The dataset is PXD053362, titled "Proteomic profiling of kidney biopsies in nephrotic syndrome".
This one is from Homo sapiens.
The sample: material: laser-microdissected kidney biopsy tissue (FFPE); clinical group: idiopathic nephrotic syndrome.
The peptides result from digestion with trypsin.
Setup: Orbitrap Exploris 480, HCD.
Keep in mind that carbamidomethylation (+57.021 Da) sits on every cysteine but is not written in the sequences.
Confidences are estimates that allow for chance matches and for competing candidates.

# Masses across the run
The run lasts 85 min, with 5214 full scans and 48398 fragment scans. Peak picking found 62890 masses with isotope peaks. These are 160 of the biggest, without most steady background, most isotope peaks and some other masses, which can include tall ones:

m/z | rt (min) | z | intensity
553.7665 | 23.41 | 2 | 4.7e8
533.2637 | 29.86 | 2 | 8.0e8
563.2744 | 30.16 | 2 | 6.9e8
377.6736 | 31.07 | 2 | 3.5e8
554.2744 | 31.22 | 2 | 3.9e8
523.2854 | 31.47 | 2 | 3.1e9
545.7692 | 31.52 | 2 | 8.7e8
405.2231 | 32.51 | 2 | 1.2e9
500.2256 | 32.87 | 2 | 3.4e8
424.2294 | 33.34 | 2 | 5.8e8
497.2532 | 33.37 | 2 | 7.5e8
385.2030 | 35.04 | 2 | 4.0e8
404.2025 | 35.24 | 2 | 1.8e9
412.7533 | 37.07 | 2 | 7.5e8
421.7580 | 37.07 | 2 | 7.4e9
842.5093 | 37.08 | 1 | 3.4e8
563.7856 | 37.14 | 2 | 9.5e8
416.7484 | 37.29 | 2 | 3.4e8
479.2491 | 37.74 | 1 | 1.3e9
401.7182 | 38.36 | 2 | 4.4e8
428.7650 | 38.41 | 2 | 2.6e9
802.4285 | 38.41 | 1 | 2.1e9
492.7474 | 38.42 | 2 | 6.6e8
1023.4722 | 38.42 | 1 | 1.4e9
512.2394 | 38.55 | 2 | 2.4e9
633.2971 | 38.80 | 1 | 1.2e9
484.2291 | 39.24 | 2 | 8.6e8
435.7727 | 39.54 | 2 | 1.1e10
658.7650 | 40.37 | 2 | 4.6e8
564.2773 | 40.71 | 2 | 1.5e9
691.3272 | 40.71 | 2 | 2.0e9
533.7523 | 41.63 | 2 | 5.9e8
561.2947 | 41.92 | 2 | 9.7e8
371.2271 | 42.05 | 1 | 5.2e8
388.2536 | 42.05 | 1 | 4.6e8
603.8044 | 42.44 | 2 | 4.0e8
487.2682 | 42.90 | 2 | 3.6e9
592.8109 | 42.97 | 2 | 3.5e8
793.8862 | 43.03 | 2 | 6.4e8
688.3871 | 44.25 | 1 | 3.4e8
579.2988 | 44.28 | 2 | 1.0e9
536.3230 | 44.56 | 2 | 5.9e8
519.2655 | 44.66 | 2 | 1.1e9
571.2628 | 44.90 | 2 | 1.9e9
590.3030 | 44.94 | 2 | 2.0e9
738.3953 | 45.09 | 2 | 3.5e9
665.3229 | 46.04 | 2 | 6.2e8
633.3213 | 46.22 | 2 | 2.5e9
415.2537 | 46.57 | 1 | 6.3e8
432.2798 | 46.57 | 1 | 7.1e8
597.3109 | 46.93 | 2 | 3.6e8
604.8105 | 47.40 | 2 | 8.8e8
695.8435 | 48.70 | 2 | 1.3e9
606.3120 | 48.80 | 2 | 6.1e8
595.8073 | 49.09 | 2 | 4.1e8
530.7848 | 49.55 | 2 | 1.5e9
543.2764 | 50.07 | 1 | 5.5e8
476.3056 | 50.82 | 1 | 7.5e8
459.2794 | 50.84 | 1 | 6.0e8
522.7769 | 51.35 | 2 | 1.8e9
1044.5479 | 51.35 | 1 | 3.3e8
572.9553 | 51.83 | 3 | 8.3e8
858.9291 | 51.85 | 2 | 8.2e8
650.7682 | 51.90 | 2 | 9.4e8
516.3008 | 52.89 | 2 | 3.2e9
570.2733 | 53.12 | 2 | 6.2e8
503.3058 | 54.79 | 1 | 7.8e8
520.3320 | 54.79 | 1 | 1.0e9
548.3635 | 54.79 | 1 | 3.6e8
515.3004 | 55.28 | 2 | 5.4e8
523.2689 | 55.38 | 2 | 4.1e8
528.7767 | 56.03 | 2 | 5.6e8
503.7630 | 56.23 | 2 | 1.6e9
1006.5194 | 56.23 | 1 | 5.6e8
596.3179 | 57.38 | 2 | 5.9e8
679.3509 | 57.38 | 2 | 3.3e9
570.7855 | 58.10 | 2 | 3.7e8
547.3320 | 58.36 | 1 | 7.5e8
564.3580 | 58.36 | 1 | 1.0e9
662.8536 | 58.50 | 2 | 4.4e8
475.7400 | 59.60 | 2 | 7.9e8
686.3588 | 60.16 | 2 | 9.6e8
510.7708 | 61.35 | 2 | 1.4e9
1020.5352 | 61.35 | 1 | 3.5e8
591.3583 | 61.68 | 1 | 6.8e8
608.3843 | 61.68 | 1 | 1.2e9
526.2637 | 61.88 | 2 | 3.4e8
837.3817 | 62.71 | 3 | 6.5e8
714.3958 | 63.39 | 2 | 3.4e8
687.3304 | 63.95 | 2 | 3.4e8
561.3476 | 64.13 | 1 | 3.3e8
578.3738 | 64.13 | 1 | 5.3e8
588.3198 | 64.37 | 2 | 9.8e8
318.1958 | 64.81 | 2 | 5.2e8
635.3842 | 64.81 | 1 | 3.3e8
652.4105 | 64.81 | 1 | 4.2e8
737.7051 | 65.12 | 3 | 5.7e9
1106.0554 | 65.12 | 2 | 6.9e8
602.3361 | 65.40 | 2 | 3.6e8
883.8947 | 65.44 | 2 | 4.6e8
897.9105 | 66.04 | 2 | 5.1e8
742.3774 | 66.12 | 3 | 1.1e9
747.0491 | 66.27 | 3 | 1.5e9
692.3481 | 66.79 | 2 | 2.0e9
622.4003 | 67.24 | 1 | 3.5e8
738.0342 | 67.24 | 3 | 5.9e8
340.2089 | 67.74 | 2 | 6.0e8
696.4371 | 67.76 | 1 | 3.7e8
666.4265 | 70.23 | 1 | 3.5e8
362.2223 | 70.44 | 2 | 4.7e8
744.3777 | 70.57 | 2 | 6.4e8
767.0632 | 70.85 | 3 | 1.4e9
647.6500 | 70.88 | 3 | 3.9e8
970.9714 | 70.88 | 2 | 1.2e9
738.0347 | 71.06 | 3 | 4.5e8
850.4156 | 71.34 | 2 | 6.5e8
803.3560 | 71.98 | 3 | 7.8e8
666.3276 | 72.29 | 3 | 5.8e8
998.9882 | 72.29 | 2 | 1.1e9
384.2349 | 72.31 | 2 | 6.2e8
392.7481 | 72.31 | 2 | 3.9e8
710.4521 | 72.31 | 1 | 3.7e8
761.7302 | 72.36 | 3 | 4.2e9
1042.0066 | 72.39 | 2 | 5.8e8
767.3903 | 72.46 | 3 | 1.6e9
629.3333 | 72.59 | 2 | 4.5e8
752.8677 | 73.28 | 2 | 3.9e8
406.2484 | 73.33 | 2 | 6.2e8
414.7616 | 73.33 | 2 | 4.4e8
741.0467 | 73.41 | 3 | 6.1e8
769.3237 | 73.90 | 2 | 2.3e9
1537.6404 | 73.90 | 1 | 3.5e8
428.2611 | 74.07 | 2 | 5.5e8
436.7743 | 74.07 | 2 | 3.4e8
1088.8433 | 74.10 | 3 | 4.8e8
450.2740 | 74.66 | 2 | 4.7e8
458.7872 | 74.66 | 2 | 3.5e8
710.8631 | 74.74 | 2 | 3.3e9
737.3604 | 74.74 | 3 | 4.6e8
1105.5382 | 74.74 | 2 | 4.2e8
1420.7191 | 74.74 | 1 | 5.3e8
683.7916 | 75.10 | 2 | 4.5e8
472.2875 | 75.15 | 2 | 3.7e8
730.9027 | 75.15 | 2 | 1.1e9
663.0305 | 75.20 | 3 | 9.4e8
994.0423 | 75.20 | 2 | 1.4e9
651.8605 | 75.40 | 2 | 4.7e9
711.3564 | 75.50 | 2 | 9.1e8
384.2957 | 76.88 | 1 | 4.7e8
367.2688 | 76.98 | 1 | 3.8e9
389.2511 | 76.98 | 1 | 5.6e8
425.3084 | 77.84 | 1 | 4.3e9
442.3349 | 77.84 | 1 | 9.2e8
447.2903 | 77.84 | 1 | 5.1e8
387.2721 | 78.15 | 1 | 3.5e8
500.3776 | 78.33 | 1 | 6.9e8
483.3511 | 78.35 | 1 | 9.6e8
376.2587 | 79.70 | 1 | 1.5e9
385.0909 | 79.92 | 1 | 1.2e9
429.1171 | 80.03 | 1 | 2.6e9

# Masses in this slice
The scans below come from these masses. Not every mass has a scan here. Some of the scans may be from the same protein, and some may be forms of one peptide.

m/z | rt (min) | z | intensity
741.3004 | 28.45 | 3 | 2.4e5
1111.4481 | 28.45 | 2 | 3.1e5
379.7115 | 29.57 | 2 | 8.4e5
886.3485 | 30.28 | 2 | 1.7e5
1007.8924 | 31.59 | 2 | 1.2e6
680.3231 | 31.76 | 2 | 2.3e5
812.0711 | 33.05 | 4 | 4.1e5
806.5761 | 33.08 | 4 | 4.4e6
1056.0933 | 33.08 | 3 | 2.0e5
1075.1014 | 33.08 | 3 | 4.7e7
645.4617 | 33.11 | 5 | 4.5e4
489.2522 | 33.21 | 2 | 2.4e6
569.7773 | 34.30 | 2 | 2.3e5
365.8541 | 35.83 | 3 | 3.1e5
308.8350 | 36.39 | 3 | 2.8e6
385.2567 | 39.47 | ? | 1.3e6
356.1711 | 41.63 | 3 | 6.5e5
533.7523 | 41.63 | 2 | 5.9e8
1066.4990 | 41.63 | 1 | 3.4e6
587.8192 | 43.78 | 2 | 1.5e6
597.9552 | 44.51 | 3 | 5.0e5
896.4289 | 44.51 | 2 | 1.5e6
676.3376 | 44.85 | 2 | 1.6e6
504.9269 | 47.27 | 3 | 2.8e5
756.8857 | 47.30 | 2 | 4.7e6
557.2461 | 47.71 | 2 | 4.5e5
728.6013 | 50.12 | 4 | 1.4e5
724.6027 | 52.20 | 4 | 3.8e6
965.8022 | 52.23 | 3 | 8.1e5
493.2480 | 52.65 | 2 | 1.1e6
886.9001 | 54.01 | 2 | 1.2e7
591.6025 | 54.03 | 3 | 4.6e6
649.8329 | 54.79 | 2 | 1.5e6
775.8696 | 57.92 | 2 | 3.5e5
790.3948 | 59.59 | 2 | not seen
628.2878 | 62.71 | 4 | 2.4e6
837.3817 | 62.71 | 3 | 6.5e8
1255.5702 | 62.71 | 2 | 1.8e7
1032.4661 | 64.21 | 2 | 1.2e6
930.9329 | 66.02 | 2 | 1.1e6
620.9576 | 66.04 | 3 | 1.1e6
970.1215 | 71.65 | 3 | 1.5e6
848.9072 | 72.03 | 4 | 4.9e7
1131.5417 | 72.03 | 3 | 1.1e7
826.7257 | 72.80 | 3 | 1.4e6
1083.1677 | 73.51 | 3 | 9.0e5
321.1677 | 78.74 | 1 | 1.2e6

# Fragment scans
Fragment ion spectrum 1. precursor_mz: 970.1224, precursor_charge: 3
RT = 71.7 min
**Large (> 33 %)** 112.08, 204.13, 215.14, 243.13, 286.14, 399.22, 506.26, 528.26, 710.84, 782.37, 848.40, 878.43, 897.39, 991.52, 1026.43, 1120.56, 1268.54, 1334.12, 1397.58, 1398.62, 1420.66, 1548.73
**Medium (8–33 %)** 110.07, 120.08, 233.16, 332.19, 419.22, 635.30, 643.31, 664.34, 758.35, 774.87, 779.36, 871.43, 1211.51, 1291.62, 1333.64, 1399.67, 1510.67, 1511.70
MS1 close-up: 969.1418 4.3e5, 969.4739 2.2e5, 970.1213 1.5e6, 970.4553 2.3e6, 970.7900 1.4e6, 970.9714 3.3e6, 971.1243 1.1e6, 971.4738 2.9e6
Annotated peaks:
ion	m/z
imm H	110.07
imm F	120.08
y_2	204.13
a_2	215.14
b_2	243.13
int EK(fo)	286.14
y_4	332.19
b_3	399.22
y_5	419.22
y_6	506.26
b_4	528.26
y_7	635.30
b_10++	643.31
y_8	782.37
y_9	897.39
y_10	1026.43
y_12	1211.51
y_13	1268.54
y_14	1397.58
y_15	1510.67
Best candidate: LEK(fo)EIETYHNLLEGGQEDFESSGAGK, probability 90%
Protein: Keratin, type I cytoskeletal 9 (KRT9, P35527) (or a close relative), a common contaminant

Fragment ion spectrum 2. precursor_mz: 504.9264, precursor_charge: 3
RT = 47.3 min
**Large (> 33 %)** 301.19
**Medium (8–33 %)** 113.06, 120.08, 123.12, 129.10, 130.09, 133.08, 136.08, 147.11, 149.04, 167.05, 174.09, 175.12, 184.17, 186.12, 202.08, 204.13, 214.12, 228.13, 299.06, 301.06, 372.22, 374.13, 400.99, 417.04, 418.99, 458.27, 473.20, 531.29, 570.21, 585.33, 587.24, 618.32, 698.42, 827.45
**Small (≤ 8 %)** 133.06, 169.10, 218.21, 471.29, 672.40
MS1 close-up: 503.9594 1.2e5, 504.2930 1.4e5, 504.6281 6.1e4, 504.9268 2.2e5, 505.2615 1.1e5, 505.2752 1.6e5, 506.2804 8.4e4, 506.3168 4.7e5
Annotated peaks:
ion	m/z
y_1-H2O	129.10
y_1-NH3	130.09
y_1	147.11
int AP	169.10
a_2	174.09
y_2-H2O	186.12
b_2	202.08
y_2	204.13
int VN	214.12
int IN	228.13
y_3	301.19
y_4	372.22
b_4	374.13
y_5	471.29
b_5	473.20
b_6-NH3	570.21
y_6	585.33
b_6	587.24
y_7	698.42
Best candidate: NSGDVNVEINVAPGK, probability 99%
Protein: Keratin, type I cytoskeletal 9 (KRT9, P35527) (or a close relative), a common contaminant

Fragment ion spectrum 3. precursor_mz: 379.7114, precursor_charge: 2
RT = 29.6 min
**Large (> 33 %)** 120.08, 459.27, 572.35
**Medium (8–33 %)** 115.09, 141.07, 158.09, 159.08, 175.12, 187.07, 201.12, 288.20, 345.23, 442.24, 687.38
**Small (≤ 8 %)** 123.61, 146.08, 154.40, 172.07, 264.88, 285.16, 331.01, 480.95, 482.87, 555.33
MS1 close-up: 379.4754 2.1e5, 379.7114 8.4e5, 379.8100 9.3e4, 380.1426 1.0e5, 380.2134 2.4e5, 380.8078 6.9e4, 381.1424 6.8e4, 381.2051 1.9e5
Annotated peaks:
ion	m/z
y_1-NH3	158.09
a_2	159.08
int NG	172.07
y_1	175.12
b_2	187.07
int ING	285.16
y_2	288.20
y_3	345.23
y_4-NH3	442.24
y_4	459.27
y_5	572.35
y_6	687.38
Best candidate: ADINGLR, probability 90%; or ADLNGLR, probability 10%
These differ only by I and L, which have the same mass.
Protein: Keratin, type I cytoskeletal 9 (KRT9, P35527) (or a close relative), a common contaminant

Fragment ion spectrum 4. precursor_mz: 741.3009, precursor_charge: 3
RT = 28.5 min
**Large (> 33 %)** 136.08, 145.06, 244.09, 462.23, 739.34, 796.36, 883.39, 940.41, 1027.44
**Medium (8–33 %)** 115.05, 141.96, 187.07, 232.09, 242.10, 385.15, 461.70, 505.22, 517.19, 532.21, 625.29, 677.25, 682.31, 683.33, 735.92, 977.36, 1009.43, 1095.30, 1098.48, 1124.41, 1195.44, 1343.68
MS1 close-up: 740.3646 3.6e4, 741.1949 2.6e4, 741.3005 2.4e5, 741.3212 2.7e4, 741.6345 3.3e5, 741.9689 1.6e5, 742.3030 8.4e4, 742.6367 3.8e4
Annotated peaks:
ion	m/z
b_2	115.05
imm Y	136.08
int SG	145.06
int GE	187.07
int SGS	232.09
b_3	244.09
y_12-H2O++	461.70
y_6	462.23
y_13-H2O++	505.22
y_7	625.29
b_8-H2O	677.25
y_8	682.31
y_9	739.34
y_10	796.36
y_11	883.39
y_12	940.41
b_12-H2O	977.36
y_13-H2O	1009.43
y_13	1027.44
y_14	1098.48
b_13	1124.41
b_14	1195.44
Best candidate: GGESGGSYGGGEEASGSGGGYGGGSGK, probability 90%
Protein: Keratin, type I cytoskeletal 9 (KRT9, P35527) (or a close relative), a common contaminant

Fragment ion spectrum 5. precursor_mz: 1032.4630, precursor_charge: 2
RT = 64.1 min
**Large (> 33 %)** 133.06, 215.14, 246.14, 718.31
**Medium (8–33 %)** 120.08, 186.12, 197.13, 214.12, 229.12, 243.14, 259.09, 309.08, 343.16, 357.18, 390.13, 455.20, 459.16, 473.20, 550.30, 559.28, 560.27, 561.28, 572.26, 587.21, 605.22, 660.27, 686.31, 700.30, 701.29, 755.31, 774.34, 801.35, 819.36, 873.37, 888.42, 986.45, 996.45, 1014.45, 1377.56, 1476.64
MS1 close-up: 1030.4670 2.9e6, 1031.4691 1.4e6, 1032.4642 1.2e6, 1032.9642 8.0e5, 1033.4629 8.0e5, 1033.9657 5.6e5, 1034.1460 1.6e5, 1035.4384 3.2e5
Annotated peaks:
ion	m/z
y_1	133.06
int VN-CO	186.12
int LT-H2O	197.13
int VN	214.12
int LT	215.14
y_2-NH3	229.12
int EI	243.14
y_2	246.14
b_2	259.09
int NVE	343.16
y_3-H2O	357.18
b_3	390.13
b_5-H2O	587.21
b_5	605.22
b_6-H2O	700.30
b_6	718.31
b_7-H2O	801.35
b_7	819.36
b_13	1377.56
b_14	1476.64
Best candidate: EEMSQLTGQNSGDVNVEIN, probability 99%
Protein: Keratin, type I cytoskeletal 9 (KRT9, P35527) (or a close relative), a common contaminant

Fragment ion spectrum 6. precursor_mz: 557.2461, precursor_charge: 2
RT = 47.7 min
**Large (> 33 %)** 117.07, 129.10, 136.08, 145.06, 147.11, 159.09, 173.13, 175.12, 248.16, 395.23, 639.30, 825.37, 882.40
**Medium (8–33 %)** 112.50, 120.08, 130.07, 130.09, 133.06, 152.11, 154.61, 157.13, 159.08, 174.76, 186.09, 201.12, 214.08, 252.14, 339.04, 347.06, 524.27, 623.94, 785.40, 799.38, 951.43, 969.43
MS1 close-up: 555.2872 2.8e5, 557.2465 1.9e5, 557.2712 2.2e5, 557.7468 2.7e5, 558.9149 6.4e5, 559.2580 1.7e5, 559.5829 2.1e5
Annotated peaks:
ion	m/z
a_2	117.07
imm F	120.08
y_1-H2O	129.10
y_1-NH3	130.09
b_2	145.06
y_1	147.11
imm W	159.09
b_3-H2O	214.08
y_2	248.16
y_3	395.23
y_4	524.27
y_5	639.30
y_6	825.37
y_7	882.40
y_8	969.43
Best candidate: SGSGWDEFTK, probability 99%
Protein: Desmoplakin (DSP, P15924)

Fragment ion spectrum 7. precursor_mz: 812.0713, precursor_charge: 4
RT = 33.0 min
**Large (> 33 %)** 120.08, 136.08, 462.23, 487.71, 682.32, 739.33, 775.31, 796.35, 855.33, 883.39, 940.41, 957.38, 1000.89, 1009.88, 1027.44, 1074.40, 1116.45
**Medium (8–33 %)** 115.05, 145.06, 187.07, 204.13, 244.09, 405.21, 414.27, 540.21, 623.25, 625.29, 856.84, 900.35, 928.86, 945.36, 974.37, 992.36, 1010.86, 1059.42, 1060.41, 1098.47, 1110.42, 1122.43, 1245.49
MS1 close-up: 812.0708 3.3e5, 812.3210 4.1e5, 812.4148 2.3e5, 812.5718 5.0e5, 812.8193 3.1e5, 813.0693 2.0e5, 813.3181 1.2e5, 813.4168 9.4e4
Annotated peaks: none
Best candidate: not identified

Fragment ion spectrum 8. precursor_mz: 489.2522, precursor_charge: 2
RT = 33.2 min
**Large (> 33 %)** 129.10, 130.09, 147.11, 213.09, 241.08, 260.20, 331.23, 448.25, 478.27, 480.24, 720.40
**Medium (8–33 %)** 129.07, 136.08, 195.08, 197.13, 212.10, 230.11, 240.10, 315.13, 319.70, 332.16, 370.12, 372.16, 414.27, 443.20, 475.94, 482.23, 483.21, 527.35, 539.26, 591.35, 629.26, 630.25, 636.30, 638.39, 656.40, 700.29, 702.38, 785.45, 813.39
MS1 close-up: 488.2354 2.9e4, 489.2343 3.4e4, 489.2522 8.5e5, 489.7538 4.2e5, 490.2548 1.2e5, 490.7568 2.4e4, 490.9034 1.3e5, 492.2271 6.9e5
Annotated peaks:
ion	m/z
y_1-H2O	129.10
y_1-NH3	130.09
y_1	147.11
a_2	230.11
b_2-H2O	240.10
b_2-NH3	241.08
y_2	260.20
y_3	331.23
int LM(ox)A	332.16
b_3-NH3	370.12
y_4-CH4SO	414.27
y_4	478.27
precursor-H2O++	480.24
b_4-H2O	482.23
b_4-NH3	483.21
y_5-CH4SO	527.35
y_5	591.35
b_5-H2O	629.26
y_6-CH4SO	656.40
b_6-H2O	700.29
y_6-H2O	702.38
y_6	720.40
b_7-H2O	813.39
Best candidate: QEELM(ox)ALK, probability 99%
Protein: Keratin, type I cytoskeletal 9 (KRT9, P35527) (or a close relative), a common contaminant

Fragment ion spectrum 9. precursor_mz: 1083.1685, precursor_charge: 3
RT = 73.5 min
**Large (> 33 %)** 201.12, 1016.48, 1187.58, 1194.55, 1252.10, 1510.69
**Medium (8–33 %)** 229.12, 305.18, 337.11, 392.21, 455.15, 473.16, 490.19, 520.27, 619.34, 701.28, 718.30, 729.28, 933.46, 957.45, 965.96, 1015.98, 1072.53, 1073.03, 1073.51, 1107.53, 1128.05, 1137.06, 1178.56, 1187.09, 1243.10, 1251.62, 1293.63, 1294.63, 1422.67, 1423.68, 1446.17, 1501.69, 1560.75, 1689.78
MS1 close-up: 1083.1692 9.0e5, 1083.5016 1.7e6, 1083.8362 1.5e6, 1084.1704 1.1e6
Annotated peaks: none
Best candidate: not identified

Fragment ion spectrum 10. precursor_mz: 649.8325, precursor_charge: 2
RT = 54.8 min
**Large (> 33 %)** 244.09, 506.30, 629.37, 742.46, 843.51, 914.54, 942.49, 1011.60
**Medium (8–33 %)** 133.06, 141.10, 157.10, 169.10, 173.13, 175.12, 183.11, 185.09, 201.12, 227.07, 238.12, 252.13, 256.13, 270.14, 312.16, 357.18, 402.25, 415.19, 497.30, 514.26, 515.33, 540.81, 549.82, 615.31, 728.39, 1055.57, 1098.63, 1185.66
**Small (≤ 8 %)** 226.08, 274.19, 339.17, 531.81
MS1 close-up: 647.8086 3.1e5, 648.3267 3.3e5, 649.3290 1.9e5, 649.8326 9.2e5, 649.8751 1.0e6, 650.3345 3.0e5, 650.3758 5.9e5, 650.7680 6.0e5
Annotated peaks:
ion	m/z
b_2-H2O	226.08
b_2-NH3	227.07
b_2	244.09
b_3-H2O	339.17
b_3	357.18
y_4	415.19
y_5	514.26
y_6	615.31
y_7	728.39
y_9	942.49
y_10	1055.57
Best candidate: DQIVDLTVGN(-nh3)NK, probability 35%; or DQIVDLTVGNN(-nh3)K, probability 35%; or other, probability 30%
The site of the modification is ambiguous.
Protein: Keratin, type I cytoskeletal 9 (KRT9, P35527) (or a close relative), a common contaminant, if the peptide is right

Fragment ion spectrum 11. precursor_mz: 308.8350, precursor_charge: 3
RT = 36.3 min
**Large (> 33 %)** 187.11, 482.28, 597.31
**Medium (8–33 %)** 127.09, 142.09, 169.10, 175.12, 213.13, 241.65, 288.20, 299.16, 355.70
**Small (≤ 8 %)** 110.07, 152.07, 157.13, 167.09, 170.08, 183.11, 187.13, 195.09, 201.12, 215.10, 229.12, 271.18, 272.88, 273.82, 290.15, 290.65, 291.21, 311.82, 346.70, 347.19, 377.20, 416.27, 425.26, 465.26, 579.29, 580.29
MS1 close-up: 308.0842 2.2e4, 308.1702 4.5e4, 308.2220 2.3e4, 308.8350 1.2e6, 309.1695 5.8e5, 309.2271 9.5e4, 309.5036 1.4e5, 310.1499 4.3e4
Annotated peaks:
ion	m/z
imm H	110.07
int GH-CO	167.09
y_1	175.12
a_2	187.11
int GH	195.09
int LD-CO	201.12
y_3++	213.13
b_2	215.10
int LD	229.12
y_4++	241.65
y_2-NH3	271.18
y_2	288.20
y_5-H2O++	290.15
y_5++	299.16
y_6-H2O++	346.70
y_6++	355.70
y_3	425.26
y_4	482.28
y_5-H2O	579.29
y_5-NH3	580.29
y_5	597.31
Best candidate: DVLDGHLR, probability 99%
Protein: Desmoplakin (DSP, P15924)

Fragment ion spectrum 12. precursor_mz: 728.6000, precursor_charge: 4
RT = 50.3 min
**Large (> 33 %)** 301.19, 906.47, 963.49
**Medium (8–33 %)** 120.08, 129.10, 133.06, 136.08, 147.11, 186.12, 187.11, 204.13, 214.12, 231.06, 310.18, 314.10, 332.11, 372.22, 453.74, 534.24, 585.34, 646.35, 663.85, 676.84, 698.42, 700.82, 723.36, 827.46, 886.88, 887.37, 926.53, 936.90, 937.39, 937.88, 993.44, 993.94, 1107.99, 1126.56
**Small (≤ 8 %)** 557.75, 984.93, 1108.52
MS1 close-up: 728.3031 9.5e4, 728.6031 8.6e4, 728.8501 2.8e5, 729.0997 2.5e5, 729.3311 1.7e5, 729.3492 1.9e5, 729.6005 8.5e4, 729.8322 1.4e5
Annotated peaks:
ion	m/z
y_1-H2O	129.10
y_1	147.11
y_2-H2O	186.12
y_2-NH3	187.11
y_2	204.13
int VN	214.12
y_3	301.19
y_4	372.22
b_14+++	534.24
y_6	585.34
y_7	698.42
y_8	827.46
b_16++	886.88
y_9	926.53
b_18-NH3++	984.93
b_18++	993.44
b_18++ iso1	993.94
Best candidate: NHKEEM(ox)SQLTGQNSGDVNVEINVAPGK, probability 40%; or other, probability 60%
Protein: Keratin, type I cytoskeletal 9 (KRT9, P35527) (or a close relative), a common contaminant, if the peptide is right

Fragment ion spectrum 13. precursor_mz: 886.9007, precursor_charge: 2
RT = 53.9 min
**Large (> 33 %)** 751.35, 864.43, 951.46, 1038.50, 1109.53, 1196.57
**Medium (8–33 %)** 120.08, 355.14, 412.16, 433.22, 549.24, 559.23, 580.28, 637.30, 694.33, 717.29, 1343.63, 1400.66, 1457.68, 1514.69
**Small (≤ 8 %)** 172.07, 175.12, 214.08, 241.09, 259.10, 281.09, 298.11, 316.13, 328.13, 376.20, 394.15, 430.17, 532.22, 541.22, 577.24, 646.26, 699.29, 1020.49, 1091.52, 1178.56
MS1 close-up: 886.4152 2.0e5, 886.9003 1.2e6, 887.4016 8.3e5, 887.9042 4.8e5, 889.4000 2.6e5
Annotated peaks:
ion	m/z
imm F	120.08
b_3	172.07
y_1	175.12
b_4-H2O	241.09
b_4	259.10
b_5-H2O	298.11
b_5	316.13
b_6-H2O	355.14
y_4	376.20
b_7-H2O	412.16
b_7	430.17
y_5	433.22
a_8	549.24
b_8-H2O	559.23
b_8	577.24
y_6	580.28
y_7	637.30
b_9-H2O	646.26
y_8	694.33
b_10-H2O	717.29
y_9	751.35
y_10	864.43
y_11	951.46
y_12-H2O	1020.49
y_12	1038.50
y_13-H2O	1091.52
y_13	1109.53
y_14-H2O	1178.56
y_14	1196.57
y_15	1343.63
y_16	1400.66
y_17	1457.68
y_18	1514.69
Best candidate: GGGSGGGFSASSLGGGFGGGSR, probability 99%
Protein: Keratin, type I cytoskeletal 9 (KRT9, P35527) (or a close relative), a common contaminant

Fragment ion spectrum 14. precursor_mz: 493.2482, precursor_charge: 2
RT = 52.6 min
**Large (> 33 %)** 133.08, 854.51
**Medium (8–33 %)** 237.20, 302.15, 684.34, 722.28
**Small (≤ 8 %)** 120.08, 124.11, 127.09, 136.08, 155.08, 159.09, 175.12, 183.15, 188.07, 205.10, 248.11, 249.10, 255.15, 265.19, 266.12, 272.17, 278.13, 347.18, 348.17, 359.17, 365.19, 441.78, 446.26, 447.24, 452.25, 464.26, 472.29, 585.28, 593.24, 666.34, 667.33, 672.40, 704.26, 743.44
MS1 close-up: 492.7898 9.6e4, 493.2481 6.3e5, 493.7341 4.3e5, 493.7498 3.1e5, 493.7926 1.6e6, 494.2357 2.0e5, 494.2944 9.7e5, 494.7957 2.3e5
Annotated peaks:
ion	m/z
imm Y	136.08
imm W	159.09
y_1	205.10
b_2-H2O	248.11
b_2-NH3	249.10
b_2	266.12
y_2	302.15
b_3-H2O	347.18
b_3-NH3	348.17
y_3	359.17
b_3	365.19
b_4-NH3	447.24
b_4	464.26
b_6-H2O	666.34
b_6	684.34
Best candidate: QHVVYGPW, probability 99%
Protein: Extracellular matrix protein 1 (ECM1, Q16610)

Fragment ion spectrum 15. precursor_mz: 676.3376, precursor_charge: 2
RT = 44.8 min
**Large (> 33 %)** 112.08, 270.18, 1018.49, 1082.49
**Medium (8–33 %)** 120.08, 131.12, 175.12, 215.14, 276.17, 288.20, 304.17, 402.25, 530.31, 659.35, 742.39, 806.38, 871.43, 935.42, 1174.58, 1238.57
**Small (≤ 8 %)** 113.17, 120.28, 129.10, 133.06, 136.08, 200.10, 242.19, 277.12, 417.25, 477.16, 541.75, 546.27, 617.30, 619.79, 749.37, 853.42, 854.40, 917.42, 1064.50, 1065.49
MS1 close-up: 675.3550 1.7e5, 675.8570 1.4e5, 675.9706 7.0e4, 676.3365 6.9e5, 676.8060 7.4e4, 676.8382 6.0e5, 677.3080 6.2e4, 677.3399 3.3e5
Annotated peaks:
ion	m/z
imm F	120.08
y_1	175.12
a_2	242.19
b_2	270.18
int K(fo)F-CO	276.17
int FE	277.12
y_2	288.20
int K(fo)F	304.17
y_3	402.25
b_3	417.25
y_4	530.31
y_8++	541.75
y_9++	619.79
y_5	659.35
y_6-CH4SO	742.39
y_6	806.38
y_7-CH4SO	871.43
y_7-H2O	917.42
y_7	935.42
y_8-CH4SO	1018.49
y_8	1082.49
y_9-CH4SO	1174.58
y_9	1238.57
Best candidate: IK(fo)FEM(ox)EQNLR, probability 90%
Protein: Keratin, type I cytoskeletal 9 (KRT9, P35527) (or a close relative), a common contaminant

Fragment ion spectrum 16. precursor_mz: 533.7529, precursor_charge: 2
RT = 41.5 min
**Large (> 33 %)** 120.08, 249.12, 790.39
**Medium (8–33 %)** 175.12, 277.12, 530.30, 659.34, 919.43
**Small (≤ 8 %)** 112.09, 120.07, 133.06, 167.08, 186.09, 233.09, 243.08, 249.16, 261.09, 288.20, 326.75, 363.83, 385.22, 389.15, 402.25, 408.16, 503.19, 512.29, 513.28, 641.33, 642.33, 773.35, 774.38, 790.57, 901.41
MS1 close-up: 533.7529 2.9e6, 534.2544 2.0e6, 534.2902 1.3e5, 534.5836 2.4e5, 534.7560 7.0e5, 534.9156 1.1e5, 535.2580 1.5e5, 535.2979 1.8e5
Compared with scan 15, the neutral mass is about 285.17 Da lighter. Recurring here: that scan's y_1, y_2, y_3, y_4 and y_5.
Annotated peaks:
ion	m/z
imm R-NH3	112.09
imm F	120.08
y_1	175.12
int EM-CO	233.09
int EM-H2O	243.08
a_2	249.12
int EM	261.09
b_2	277.12
y_2	288.20
y_3-NH3	385.22
int MEQ	389.15
y_3	402.25
b_3	408.16
int MEQN	503.19
y_4-H2O	512.29
y_4-NH3	513.28
y_4	530.30
y_5-H2O	641.33
y_5	659.34
y_6-NH3	773.35
y_6	790.39
y_7-H2O	901.41
y_7	919.43
Best candidate: FEMEQNLR, probability 99%
Protein: Keratin, type I cytoskeletal 9 (KRT9, P35527) (or a close relative), a common contaminant

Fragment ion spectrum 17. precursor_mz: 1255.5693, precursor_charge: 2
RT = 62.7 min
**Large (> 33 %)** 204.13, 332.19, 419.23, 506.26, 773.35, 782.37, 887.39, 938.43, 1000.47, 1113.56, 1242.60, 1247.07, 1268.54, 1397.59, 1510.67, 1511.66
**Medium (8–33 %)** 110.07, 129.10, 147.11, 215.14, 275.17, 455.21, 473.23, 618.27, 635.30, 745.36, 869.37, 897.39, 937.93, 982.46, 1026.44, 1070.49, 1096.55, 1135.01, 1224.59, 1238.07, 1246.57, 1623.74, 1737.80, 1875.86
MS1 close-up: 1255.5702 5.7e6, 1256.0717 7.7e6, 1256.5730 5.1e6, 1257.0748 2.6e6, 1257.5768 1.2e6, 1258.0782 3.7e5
Relative to scan 1, this peptide measures about 398.22 Da lighter. Shared peaks include scan 1's y_6, y_7, y_8, y_9, y_10, y_13, y_14 and y_15.
Annotated peaks:
ion	m/z
imm H	110.07
y_1-H2O	129.10
y_1	147.11
y_2	204.13
a_2	215.14
y_3	275.17
y_4	332.19
y_5	419.23
b_4-H2O	455.21
b_4	473.23
y_6	506.26
b_5-H2O	618.27
y_7	635.30
b_6	773.35
y_8	782.37
b_7-H2O	869.37
b_7	887.39
y_9	897.39
y_18++	937.93
b_16++	938.43
b_8-H2O	982.46
b_8	1000.47
y_10	1026.44
b_9	1113.56
b_10-H2O	1224.59
b_10	1242.60
precursor-H2O++	1246.57
precursor-NH3++	1247.07
y_13	1268.54
y_14	1397.59
y_15	1510.67
y_16	1623.74
y_17	1737.80
b_16	1875.86
Best candidate: EIETYHNLLEGGQEDFESSGAGK, probability 99%
Protein: Keratin, type I cytoskeletal 9 (KRT9, P35527) (or a close relative), a common contaminant

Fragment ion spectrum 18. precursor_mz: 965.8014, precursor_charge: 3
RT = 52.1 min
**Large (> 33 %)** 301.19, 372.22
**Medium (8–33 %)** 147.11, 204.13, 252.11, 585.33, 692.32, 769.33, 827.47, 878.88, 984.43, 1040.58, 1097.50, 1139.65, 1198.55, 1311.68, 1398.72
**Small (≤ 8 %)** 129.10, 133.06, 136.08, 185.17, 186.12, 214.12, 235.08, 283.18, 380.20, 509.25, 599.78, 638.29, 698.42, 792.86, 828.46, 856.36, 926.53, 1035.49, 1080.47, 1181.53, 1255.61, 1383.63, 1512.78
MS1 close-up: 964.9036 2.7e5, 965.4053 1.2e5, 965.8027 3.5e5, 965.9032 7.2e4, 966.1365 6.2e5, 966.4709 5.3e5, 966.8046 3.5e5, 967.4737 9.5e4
Compared with scan 2, this peptide measures about 1382.62 Da heavier. Recurring here: that scan's y_1, y_2, y_3, y_4, y_6 and y_7.
Annotated peaks:
ion	m/z
y_1-H2O	129.10
y_1	147.11
y_2-H2O	186.12
y_2	204.13
int VN	214.12
b_2-NH3	235.08
b_2	252.11
y_3-H2O	283.18
y_3	301.19
y_4	372.22
b_3	380.20
b_4	509.25
y_6	585.33
b_10++	599.78
b_5	638.29
b_12++	692.32
y_7	698.42
b_6	769.33
b_14++	792.86
y_8	827.47
b_7	856.36
b_16++	878.88
y_9	926.53
b_8	984.43
y_10	1040.58
b_9-NH3	1080.47
b_9	1097.50
y_11	1139.65
b_10-NH3	1181.53
b_10	1198.55
y_13	1311.68
b_12	1383.63
y_14	1398.72
y_15	1512.78
Best candidate: NHKEEMSQLTGQNSGDVNVEINVAPGK, probability 99%
Protein: Keratin, type I cytoskeletal 9 (KRT9, P35527) (or a close relative), a common contaminant

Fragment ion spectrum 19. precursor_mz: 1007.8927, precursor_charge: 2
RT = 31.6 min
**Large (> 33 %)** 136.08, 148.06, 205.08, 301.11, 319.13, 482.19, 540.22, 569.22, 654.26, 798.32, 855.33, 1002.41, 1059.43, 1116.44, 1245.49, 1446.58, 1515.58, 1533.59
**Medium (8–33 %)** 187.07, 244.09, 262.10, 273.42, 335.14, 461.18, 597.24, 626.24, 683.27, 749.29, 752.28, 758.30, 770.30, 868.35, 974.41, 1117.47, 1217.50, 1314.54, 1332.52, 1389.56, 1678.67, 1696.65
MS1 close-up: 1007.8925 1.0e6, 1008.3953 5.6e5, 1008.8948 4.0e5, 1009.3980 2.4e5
Annotated peaks:
ion	m/z
imm Y	136.08
y_1	148.06
y_2-H2O	187.07
y_2	205.08
y_3-H2O	244.09
y_3	262.10
y_4-H2O	301.11
y_4	319.13
int YGGG	335.14
y_5	482.19
b_7	540.22
y_6	569.22
b_8	597.24
y_7	626.24
b_9	654.26
y_8	683.27
y_9-H2O	752.28
b_20-H2O++	758.30
y_9	770.30
b_11	798.32
b_12	855.33
b_22-H2O++	868.35
a_13	974.41
b_13	1002.41
b_14	1059.43
b_15	1116.44
a_16	1217.50
b_16	1245.49
b_17	1332.52
b_18	1389.56
b_19	1446.58
b_20-H2O	1515.58
b_20	1533.59
b_21-H2O	1678.67
b_21	1696.65
Best candidate: GGSGGSHGGGSGFGGESGGSYGGGE, probability 99%
Protein: Keratin, type I cytoskeletal 9 (KRT9, P35527) (or a close relative), a common contaminant

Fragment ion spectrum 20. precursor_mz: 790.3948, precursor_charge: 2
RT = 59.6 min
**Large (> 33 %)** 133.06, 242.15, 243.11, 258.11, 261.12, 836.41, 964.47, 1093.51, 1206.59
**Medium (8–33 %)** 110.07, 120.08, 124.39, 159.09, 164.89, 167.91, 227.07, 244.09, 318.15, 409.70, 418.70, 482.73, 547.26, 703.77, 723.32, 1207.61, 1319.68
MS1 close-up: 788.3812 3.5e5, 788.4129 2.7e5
Annotated peaks:
ion	m/z
imm H	110.07
y_1	133.06
int IQ	242.15
y_2-H2O	243.11
y_2-NH3	244.09
int QE	258.11
y_2	261.12
b_7-H2O++	409.70
b_7++	418.70
b_8++	482.73
b_9++	547.26
b_6	723.32
b_7	836.41
b_8	964.47
b_9	1093.51
b_10	1206.59
b_11	1319.68
Best candidate: HQNQNTIQELLQN, probability 99%
Protein: Desmoplakin (DSP, P15924)

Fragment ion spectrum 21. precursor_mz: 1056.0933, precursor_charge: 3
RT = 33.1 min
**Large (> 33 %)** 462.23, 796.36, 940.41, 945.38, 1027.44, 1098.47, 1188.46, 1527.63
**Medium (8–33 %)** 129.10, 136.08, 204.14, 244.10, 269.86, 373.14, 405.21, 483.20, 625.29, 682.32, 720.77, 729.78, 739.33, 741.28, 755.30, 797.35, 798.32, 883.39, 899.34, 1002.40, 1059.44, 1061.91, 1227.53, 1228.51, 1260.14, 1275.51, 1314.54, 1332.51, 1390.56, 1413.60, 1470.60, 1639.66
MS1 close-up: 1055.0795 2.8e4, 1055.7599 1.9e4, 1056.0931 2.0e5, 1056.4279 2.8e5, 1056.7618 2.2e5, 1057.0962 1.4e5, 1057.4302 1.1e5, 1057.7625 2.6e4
Against scan 4, the neutral mass is about 944.38 Da heavier. The peaks in common include that scan's y_7, y_8, y_9, y_10, y_11, y_12, y_13 and y_14. Shifted by that mass: that scan's b_2 to 1059.44 (b_14 here), b_3 to 1188.46 (b_15 here).
Annotated peaks:
ion	m/z
y_1-H2O	129.10
imm Y	136.08
y_2	204.14
y_5	405.21
y_6	462.23
b_6	483.20
y_7	625.29
y_8	682.32
b_19-H2O++	729.78
y_9	739.33
b_10	741.28
y_19-H2O++	755.30
y_10	796.36
b_11	798.32
y_11	883.39
y_12	940.41
b_12	945.38
b_13	1002.40
y_13	1027.44
b_14	1059.44
y_14	1098.47
b_15	1188.46
y_15	1227.53
b_16	1275.51
b_17	1332.51
y_17	1413.60
y_18	1470.60
y_19	1527.63
b_20	1639.66
Best candidate: GSGGSHGGGSGFGGESGGSYGGGEEASGSGGGYGGGSGK, probability 99%
Protein: Keratin, type I cytoskeletal 9 (KRT9, P35527) (or a close relative), a common contaminant

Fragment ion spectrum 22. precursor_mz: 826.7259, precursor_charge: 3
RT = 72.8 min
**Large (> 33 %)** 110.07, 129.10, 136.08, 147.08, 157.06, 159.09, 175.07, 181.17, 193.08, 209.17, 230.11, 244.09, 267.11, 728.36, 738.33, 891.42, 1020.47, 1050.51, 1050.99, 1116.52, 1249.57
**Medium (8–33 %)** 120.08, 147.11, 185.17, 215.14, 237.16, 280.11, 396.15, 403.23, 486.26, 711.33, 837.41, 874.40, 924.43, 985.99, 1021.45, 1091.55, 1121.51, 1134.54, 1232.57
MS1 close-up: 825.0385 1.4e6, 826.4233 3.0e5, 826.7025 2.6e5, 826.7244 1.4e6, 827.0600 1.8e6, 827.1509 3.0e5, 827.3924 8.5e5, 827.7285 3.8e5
Annotated peaks:
ion	m/z
imm H	110.07
imm Y	136.08
y_2-H2O	175.07
y_2	193.08
int IT	215.14
int TQ	230.11
int EN	244.09
int EH	267.11
y_3	280.11
b_4	486.26
b_6-NH3	711.33
b_6	728.36
b_7-NH3	874.40
b_7	891.42
b_16++	985.99
b_8	1020.47
b_17++	1050.51
y_10	1116.52
b_9	1121.51
b_19-H2O++	1134.54
b_10-NH3	1232.57
b_10	1249.57
Best candidate: KDIENQYETQITQIEHEVSSS, probability 99%
Protein: Keratin, type I cytoskeletal 9 (KRT9, P35527) (or a close relative), a common contaminant

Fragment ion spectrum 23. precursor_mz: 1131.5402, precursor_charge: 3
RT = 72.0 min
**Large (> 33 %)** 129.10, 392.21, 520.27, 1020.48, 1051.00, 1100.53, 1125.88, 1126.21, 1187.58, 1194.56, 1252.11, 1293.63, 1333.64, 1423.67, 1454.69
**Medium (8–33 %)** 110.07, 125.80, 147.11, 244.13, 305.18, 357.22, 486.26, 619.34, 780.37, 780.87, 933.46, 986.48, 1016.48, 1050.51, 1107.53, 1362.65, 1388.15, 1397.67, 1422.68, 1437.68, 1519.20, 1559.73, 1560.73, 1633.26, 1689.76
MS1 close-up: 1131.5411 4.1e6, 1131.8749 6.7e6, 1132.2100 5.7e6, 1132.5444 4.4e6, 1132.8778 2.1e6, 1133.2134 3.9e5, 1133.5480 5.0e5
Against scan 22, the neutral mass is about 914.44 Da heavier. Recurring here: scan 22's b_4. Shifted by that mass: that scan's y_2 to 1107.53 (y_11 here), y_3 to 1194.56 (y_12 here).
Annotated peaks:
ion	m/z
imm H	110.07
y_1-H2O	129.10
y_1	147.11
b_2	244.13
y_3	305.18
b_3	357.22
y_4	392.21
b_4	486.26
y_5	520.27
y_6	619.34
y_15++	780.37
y_15++ iso1	780.87
y_9	933.46
y_11	1107.53
precursor-NH3+++	1125.88
precursor-NH3+++ iso1	1126.21
y_12	1194.56
y_13	1293.63
b_11	1362.65
y_25-H2O++	1388.15
y_14	1422.68
y_14 iso1	1423.67
y_15	1559.73
y_15 iso1	1560.73
Best candidate: KDIENQYETQITQIEHEVSSSGQEVQSSAK, probability 99%
Protein: Keratin, type I cytoskeletal 9 (KRT9, P35527) (or a close relative), a common contaminant

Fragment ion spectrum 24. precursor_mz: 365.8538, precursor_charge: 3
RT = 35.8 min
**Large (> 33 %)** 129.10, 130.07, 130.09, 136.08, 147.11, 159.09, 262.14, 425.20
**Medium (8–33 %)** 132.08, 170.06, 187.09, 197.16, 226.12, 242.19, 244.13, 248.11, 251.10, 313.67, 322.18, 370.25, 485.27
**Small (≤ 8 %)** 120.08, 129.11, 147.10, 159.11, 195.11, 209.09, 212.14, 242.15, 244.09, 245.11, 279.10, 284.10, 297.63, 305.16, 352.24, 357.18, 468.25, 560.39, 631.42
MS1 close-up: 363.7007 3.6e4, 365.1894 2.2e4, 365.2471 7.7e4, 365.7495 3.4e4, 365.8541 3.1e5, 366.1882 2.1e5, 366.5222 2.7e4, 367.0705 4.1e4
Annotated peaks:
ion	m/z
y_1-H2O	129.10
y_1-NH3	130.09
imm Y	136.08
y_1	147.11
imm W	159.09
int IQ	242.15
b_2	242.19
int QD	244.09
y_2-H2O	244.13
y_2-NH3	245.11
int YD-CO	251.10
y_2	262.14
int YD	279.10
y_4-NH3++	297.63
b_3-H2O	352.24
int IQD	357.18
b_3	370.25
y_3	425.20
b_4-NH3	468.25
b_4	485.27
Best candidate: KIQDWYDK, probability 99%
Protein: Keratin, type I cytoskeletal 9 (KRT9, P35527) (or a close relative), a common contaminant

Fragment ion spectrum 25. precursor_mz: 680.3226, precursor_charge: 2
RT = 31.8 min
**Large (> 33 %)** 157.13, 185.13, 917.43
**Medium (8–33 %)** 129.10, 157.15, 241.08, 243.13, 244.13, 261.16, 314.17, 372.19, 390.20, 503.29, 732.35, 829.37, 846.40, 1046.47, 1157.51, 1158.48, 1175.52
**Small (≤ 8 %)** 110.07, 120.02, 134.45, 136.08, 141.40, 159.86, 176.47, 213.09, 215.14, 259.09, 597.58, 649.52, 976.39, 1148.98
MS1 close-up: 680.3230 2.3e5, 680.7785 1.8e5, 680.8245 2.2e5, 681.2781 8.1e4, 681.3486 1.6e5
Annotated peaks:
ion	m/z
y_1-H2O	129.10
a_2	157.13
b_2	185.13
int LE-CO	215.14
int EE-H2O	241.08
int LE	243.13
int EE	259.09
y_2	261.16
b_3	314.17
y_3-H2O	372.19
y_3	390.20
y_4	503.29
y_6	732.35
y_7-NH3	829.37
y_7	846.40
y_8	917.43
y_9	1046.47
y_10-H2O	1157.51
y_10	1175.52
Best candidate: ALEEANNDLENK, probability 99%
Protein: Keratin, type I cytoskeletal 9 (KRT9, P35527) (or a close relative), a common contaminant

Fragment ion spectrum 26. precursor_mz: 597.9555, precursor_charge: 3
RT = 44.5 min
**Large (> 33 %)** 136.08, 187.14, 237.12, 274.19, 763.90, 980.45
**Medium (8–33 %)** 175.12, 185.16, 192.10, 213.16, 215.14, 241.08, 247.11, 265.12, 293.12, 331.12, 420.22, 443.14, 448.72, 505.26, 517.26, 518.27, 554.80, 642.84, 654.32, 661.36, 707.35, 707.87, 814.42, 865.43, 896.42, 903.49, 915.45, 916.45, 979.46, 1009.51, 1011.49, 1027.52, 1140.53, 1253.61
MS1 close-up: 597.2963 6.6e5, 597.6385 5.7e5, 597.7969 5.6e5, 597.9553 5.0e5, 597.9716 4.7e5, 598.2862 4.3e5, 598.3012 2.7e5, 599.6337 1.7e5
Annotated peaks:
ion	m/z
b_2	241.08
y_4	420.22
b_4	443.14
y_8++	448.72
y_9++	505.26
y_5	517.26
y_10++	554.80
y_6	654.32
b_8	896.42
y_9	1009.51
Best candidate: (pyro)-QESDQLVLNQHPASDK, probability 90%
Protein: Desmoplakin (DSP, P15924)

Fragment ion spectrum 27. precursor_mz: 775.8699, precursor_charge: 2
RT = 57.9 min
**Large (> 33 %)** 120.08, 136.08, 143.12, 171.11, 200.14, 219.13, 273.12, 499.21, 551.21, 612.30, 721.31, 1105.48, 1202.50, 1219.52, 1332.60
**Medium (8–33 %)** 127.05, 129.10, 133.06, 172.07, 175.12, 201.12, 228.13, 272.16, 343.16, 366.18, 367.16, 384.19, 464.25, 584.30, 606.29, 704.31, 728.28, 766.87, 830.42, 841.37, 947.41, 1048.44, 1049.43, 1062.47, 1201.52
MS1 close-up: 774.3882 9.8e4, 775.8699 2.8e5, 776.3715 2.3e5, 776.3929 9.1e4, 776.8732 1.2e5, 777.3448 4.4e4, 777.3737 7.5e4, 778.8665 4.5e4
Annotated peaks:
ion	m/z
imm Y	136.08
a_2	143.12
b_2	171.11
int GN	172.07
int NI-CO	200.14
y_2-H2O	201.12
y_2	219.13
int NI	228.13
b_3	272.16
int TGN	273.12
int PETGN	499.21
b_6	606.29
int PETGNI	612.30
b_7	721.31
precursor-H2O++	766.87
y_8	830.42
b_9	947.41
b_11	1105.48
b_12-H2O	1201.52
b_12-NH3	1202.50
b_12	1219.52
b_13	1332.60
Best candidate: AVTGYNDPETGNIIS, probability 99%
Protein: Desmoplakin (DSP, P15924)

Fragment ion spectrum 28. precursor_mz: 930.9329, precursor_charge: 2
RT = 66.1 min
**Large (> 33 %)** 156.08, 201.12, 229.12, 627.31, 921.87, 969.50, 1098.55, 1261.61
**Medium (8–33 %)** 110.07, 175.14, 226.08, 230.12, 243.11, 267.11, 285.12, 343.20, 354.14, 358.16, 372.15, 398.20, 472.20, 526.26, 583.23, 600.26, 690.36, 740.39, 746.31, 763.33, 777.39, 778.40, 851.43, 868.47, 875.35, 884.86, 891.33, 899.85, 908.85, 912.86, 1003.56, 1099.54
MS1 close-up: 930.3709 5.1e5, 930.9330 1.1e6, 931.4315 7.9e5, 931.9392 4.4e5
Annotated peaks:
ion	m/z
imm H	110.07
y_1	156.08
a_2	201.12
b_2	229.12
int TQ	230.12
int NQ	243.11
y_2-H2O	267.11
y_2	285.12
int TQI	343.20
int ENQ-H2O	354.14
b_3	358.16
int ENQ	372.15
y_3	398.20
b_4	472.20
y_4	526.26
b_5-NH3	583.23
b_5	600.26
y_5	627.31
y_6	740.39
b_6-NH3	746.31
b_6	763.33
y_7-NH3	851.43
b_7-NH3	875.35
y_8	969.50
y_9	1098.55
y_10	1261.61
Best candidate: DIENQYETQITQIEH, probability 99%
Protein: Keratin, type I cytoskeletal 9 (KRT9, P35527) (or a close relative), a common contaminant

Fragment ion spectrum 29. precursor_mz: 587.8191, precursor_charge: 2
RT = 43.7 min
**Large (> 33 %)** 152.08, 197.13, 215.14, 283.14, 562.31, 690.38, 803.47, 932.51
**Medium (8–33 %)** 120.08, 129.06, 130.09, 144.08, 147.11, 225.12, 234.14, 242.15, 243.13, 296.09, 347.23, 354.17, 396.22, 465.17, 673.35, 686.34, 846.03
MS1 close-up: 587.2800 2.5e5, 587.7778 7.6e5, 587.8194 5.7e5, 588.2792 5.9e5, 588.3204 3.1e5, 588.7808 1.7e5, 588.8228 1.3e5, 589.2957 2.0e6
Annotated peaks:
ion	m/z
y_1-NH3	130.09
y_1	147.11
a_2	215.14
b_2-H2O	225.12
y_2	234.14
int LQ	242.15
b_2	243.13
y_3	347.23
b_3-H2O	354.17
y_5	562.31
y_6-NH3	673.35
y_6	690.38
y_7	803.47
y_8	932.51
Best candidate: EIELQSQLSK, probability 99%
Protein: Keratin, type I cytoskeletal 9 (KRT9, P35527) (or a close relative), a common contaminant

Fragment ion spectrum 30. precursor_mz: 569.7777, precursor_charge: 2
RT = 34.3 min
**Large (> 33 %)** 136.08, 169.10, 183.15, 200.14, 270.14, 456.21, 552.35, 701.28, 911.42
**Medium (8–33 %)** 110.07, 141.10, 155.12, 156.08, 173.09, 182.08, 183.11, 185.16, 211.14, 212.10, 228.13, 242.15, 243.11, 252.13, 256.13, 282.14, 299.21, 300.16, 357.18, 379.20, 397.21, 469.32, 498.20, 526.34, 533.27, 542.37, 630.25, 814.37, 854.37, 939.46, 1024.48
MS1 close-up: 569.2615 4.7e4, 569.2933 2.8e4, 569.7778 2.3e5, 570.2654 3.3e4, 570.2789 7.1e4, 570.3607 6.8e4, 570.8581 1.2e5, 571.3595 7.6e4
Annotated peaks:
ion	m/z
imm H	110.07
y_1	156.08
a_2	200.14
b_2	228.13
y_2	243.11
int LAD	300.16
int PLAD	397.21
y_9++	456.21
y_5-NH3	498.20
y_6	630.25
y_7	701.28
y_8	814.37
y_9	911.42
Best candidate: NLPLADQGSSH, probability 99%
Protein: Desmoplakin (DSP, P15924)

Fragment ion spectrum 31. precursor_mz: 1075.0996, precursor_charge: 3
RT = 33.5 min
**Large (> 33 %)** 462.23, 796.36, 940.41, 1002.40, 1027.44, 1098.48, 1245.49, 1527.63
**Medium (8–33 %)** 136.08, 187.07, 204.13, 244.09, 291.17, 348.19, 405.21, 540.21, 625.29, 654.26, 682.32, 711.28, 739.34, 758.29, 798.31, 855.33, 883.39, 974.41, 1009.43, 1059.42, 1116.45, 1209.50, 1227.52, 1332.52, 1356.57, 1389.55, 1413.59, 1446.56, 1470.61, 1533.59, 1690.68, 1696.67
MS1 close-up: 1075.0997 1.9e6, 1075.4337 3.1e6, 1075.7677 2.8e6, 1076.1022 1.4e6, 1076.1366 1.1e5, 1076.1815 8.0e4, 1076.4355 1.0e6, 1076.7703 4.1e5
Relative to scan 21, the neutral mass is about 57.02 Da heavier. The two peak together, so the shorter may have broken off the longer in the ion source. The peaks in common include scan 21's y_11, y_12, y_13, y_14, y_15, y_17, y_18 and y_19. Shifted by that mass: that scan's b_6 to 540.21 (b_7 here), b_10 to 798.31 (b_11 here), b_11 to 855.33 (b_12 here), b_12 to 1002.40 (b_13 here), b_13 to 1059.42 (b_14 here).
Annotated peaks:
ion	m/z
imm Y	136.08
int GE	187.07
y_2	204.13
int GGE	244.09
y_3	291.17
y_4	348.19
y_5	405.21
y_6	462.23
b_7	540.21
y_7	625.29
b_9	654.26
y_8	682.32
b_10	711.28
y_9	739.34
b_20-H2O++	758.29
y_10	796.36
b_11	798.31
b_12	855.33
y_11	883.39
y_12	940.41
a_13	974.41
b_13	1002.40
y_13-H2O	1009.43
y_13	1027.44
b_14	1059.42
y_14	1098.48
b_15	1116.45
y_15-H2O	1209.50
y_15	1227.52
b_16	1245.49
b_17	1332.52
y_16	1356.57
b_18	1389.55
y_17	1413.59
b_19	1446.56
y_18	1470.61
y_19	1527.63
b_20	1533.59
y_20	1690.68
b_21	1696.67
Best candidate: GGSGGSHGGGSGFGGESGGSYGGGEEASGSGGGYGGGSGK, probability 99%
Protein: Keratin, type I cytoskeletal 9 (KRT9, P35527) (or a close relative), a common contaminant

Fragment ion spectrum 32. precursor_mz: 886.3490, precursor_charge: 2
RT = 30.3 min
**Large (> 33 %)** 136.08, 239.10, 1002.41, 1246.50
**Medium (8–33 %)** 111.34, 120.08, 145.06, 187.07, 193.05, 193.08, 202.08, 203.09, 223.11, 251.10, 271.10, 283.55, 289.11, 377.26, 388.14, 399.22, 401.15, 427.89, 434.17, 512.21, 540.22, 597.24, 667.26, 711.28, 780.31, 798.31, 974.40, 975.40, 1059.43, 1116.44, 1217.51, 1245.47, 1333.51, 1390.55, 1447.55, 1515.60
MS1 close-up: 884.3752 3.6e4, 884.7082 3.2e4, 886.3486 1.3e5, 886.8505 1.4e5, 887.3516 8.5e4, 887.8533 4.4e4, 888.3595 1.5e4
Compared with scan 19, this peptide measures about 243.09 Da lighter. Shared peaks include scan 19's b_7, b_8, b_11, b_13, b_14, b_15 and b_16. Moved by the same mass: scan 19's y_5 to 239.10 (y_2 here).
Annotated peaks:
ion	m/z
imm F	120.08
imm Y	136.08
int GS	145.06
b_3	202.08
int SY-CO	223.11
y_2	239.10
int SY	251.10
int SGGS	289.11
b_7	540.22
b_8	597.24
b_10	711.28
b_11-H2O	780.31
b_11	798.31
y_11	974.40
y_11 iso1	975.40
b_13	1002.41
b_14	1059.43
b_15	1116.44
b_16	1245.47
b_20-H2O	1515.60
Best candidate: GGSGGSHGGGSGFGGESGGSYG, probability 90%
Protein: Keratin, type I cytoskeletal 9 (KRT9, P35527) (or a close relative), a common contaminant

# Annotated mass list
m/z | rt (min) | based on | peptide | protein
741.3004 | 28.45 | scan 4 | GGESGGSYGGGEEASGSGGGYGGGSGK | KRT9 (or a close relative), a contaminant
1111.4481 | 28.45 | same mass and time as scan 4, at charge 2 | GGESGGSYGGGEEASGSGGGYGGGSGK | KRT9 (or a close relative), a contaminant
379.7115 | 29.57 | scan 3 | ADINGLR | KRT9 (or a close relative), a contaminant
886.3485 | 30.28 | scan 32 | GGSGGSHGGGSGFGGESGGSYG | KRT9 (or a close relative), a contaminant
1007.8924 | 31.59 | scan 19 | GGSGGSHGGGSGFGGESGGSYGGGE | KRT9 (or a close relative), a contaminant
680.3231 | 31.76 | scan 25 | ALEEANNDLENK | KRT9 (or a close relative), a contaminant
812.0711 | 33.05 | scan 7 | unknown | -
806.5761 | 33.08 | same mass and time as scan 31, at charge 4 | GGSGGSHGGGSGFGGESGGSYGGGEEASGSGGGYGGGSGK | KRT9 (or a close relative), a contaminant
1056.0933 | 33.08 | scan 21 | GSGGSHGGGSGFGGESGGSYGGGEEASGSGGGYGGGSGK | KRT9 (or a close relative), a contaminant
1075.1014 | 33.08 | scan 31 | GGSGGSHGGGSGFGGESGGSYGGGEEASGSGGGYGGGSGK | KRT9 (or a close relative), a contaminant
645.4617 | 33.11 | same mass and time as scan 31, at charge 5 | GGSGGSHGGGSGFGGESGGSYGGGEEASGSGGGYGGGSGK | KRT9 (or a close relative), a contaminant
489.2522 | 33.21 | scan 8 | QEELM(ox)ALK | KRT9 (or a close relative), a contaminant
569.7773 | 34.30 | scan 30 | NLPLADQGSSH | DSP
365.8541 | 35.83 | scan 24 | KIQDWYDK | KRT9 (or a close relative), a contaminant
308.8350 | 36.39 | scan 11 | DVLDGHLR | DSP
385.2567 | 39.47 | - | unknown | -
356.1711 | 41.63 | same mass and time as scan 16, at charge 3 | FEMEQNLR | KRT9 (or a close relative), a contaminant
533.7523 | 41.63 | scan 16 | FEMEQNLR | KRT9 (or a close relative), a contaminant
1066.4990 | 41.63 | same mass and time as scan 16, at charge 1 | FEMEQNLR | KRT9 (or a close relative), a contaminant
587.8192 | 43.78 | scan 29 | EIELQSQLSK | KRT9 (or a close relative), a contaminant
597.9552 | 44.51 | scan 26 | (pyro)-QESDQLVLNQHPASDK | DSP
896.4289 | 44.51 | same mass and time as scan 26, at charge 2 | (pyro)-QESDQLVLNQHPASDK | DSP
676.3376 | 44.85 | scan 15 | IK(fo)FEM(ox)EQNLR | KRT9 (or a close relative), a contaminant
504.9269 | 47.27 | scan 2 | NSGDVNVEINVAPGK | KRT9 (or a close relative), a contaminant
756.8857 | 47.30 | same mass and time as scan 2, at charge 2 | NSGDVNVEINVAPGK | KRT9 (or a close relative), a contaminant
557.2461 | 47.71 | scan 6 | SGSGWDEFTK | DSP
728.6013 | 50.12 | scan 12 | NHKEEM(ox)SQLTGQNSGDVNVEINVAPGK (only a guess) | KRT9 (or a close relative), a contaminant, if the peptide is right
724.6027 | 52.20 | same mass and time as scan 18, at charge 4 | NHKEEMSQLTGQNSGDVNVEINVAPGK | KRT9 (or a close relative), a contaminant
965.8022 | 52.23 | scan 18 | NHKEEMSQLTGQNSGDVNVEINVAPGK | KRT9 (or a close relative), a contaminant
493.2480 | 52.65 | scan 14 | QHVVYGPW | ECM1
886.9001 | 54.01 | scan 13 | GGGSGGGFSASSLGGGFGGGSR | KRT9 (or a close relative), a contaminant
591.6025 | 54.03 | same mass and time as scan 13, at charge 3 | GGGSGGGFSASSLGGGFGGGSR | KRT9 (or a close relative), a contaminant
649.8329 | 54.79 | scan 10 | DQIVDLTVGN(-nh3)NK (only a guess) | KRT9 (or a close relative), a contaminant, if the peptide is right
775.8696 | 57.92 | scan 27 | AVTGYNDPETGNIIS | DSP
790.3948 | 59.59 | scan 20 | HQNQNTIQELLQN | DSP
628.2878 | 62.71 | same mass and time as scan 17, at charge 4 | EIETYHNLLEGGQEDFESSGAGK | KRT9 (or a close relative), a contaminant
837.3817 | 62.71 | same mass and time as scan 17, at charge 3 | EIETYHNLLEGGQEDFESSGAGK | KRT9 (or a close relative), a contaminant
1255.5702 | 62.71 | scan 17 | EIETYHNLLEGGQEDFESSGAGK | KRT9 (or a close relative), a contaminant
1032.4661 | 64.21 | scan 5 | EEMSQLTGQNSGDVNVEIN | KRT9 (or a close relative), a contaminant
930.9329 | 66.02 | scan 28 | DIENQYETQITQIEH | KRT9 (or a close relative), a contaminant
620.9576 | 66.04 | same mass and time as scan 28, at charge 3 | DIENQYETQITQIEH | KRT9 (or a close relative), a contaminant
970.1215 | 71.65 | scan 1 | LEK(fo)EIETYHNLLEGGQEDFESSGAGK | KRT9 (or a close relative), a contaminant
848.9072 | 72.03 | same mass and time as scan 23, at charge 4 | KDIENQYETQITQIEHEVSSSGQEVQSSAK | KRT9 (or a close relative), a contaminant
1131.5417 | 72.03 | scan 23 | KDIENQYETQITQIEHEVSSSGQEVQSSAK | KRT9 (or a close relative), a contaminant
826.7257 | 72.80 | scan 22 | KDIENQYETQITQIEHEVSSS | KRT9 (or a close relative), a contaminant
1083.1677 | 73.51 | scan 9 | unknown | -
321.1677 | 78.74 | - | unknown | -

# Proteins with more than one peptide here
- Scans 1, 2, 3, 4, 5, 8, 13, 15, 16, 17, 18, 19, 21, 22, 23, 24, 25, 28, 29, 31 and 32: 21 peptides of Keratin, type I cytoskeletal 9 (KRT9, P35527), a common contaminant. These scans cover residues 74-95, 173-191, 241-250, 255-261, 282-289, 291-317, 339-368, 381-390, 447-472 and 580-619 of its 623 residues. 1 of the peptides could also come from a close relative. Scans 10 and 12 may belong here too.
- Scans 6, 11, 20, 26, 27 and 30: 6 peptides of Desmoplakin (DSP, P15924). These scans cover residues 65-77, 176-185, 331-346, 690-700, 1638-1645 and 2335-2349 of its 2871 residues.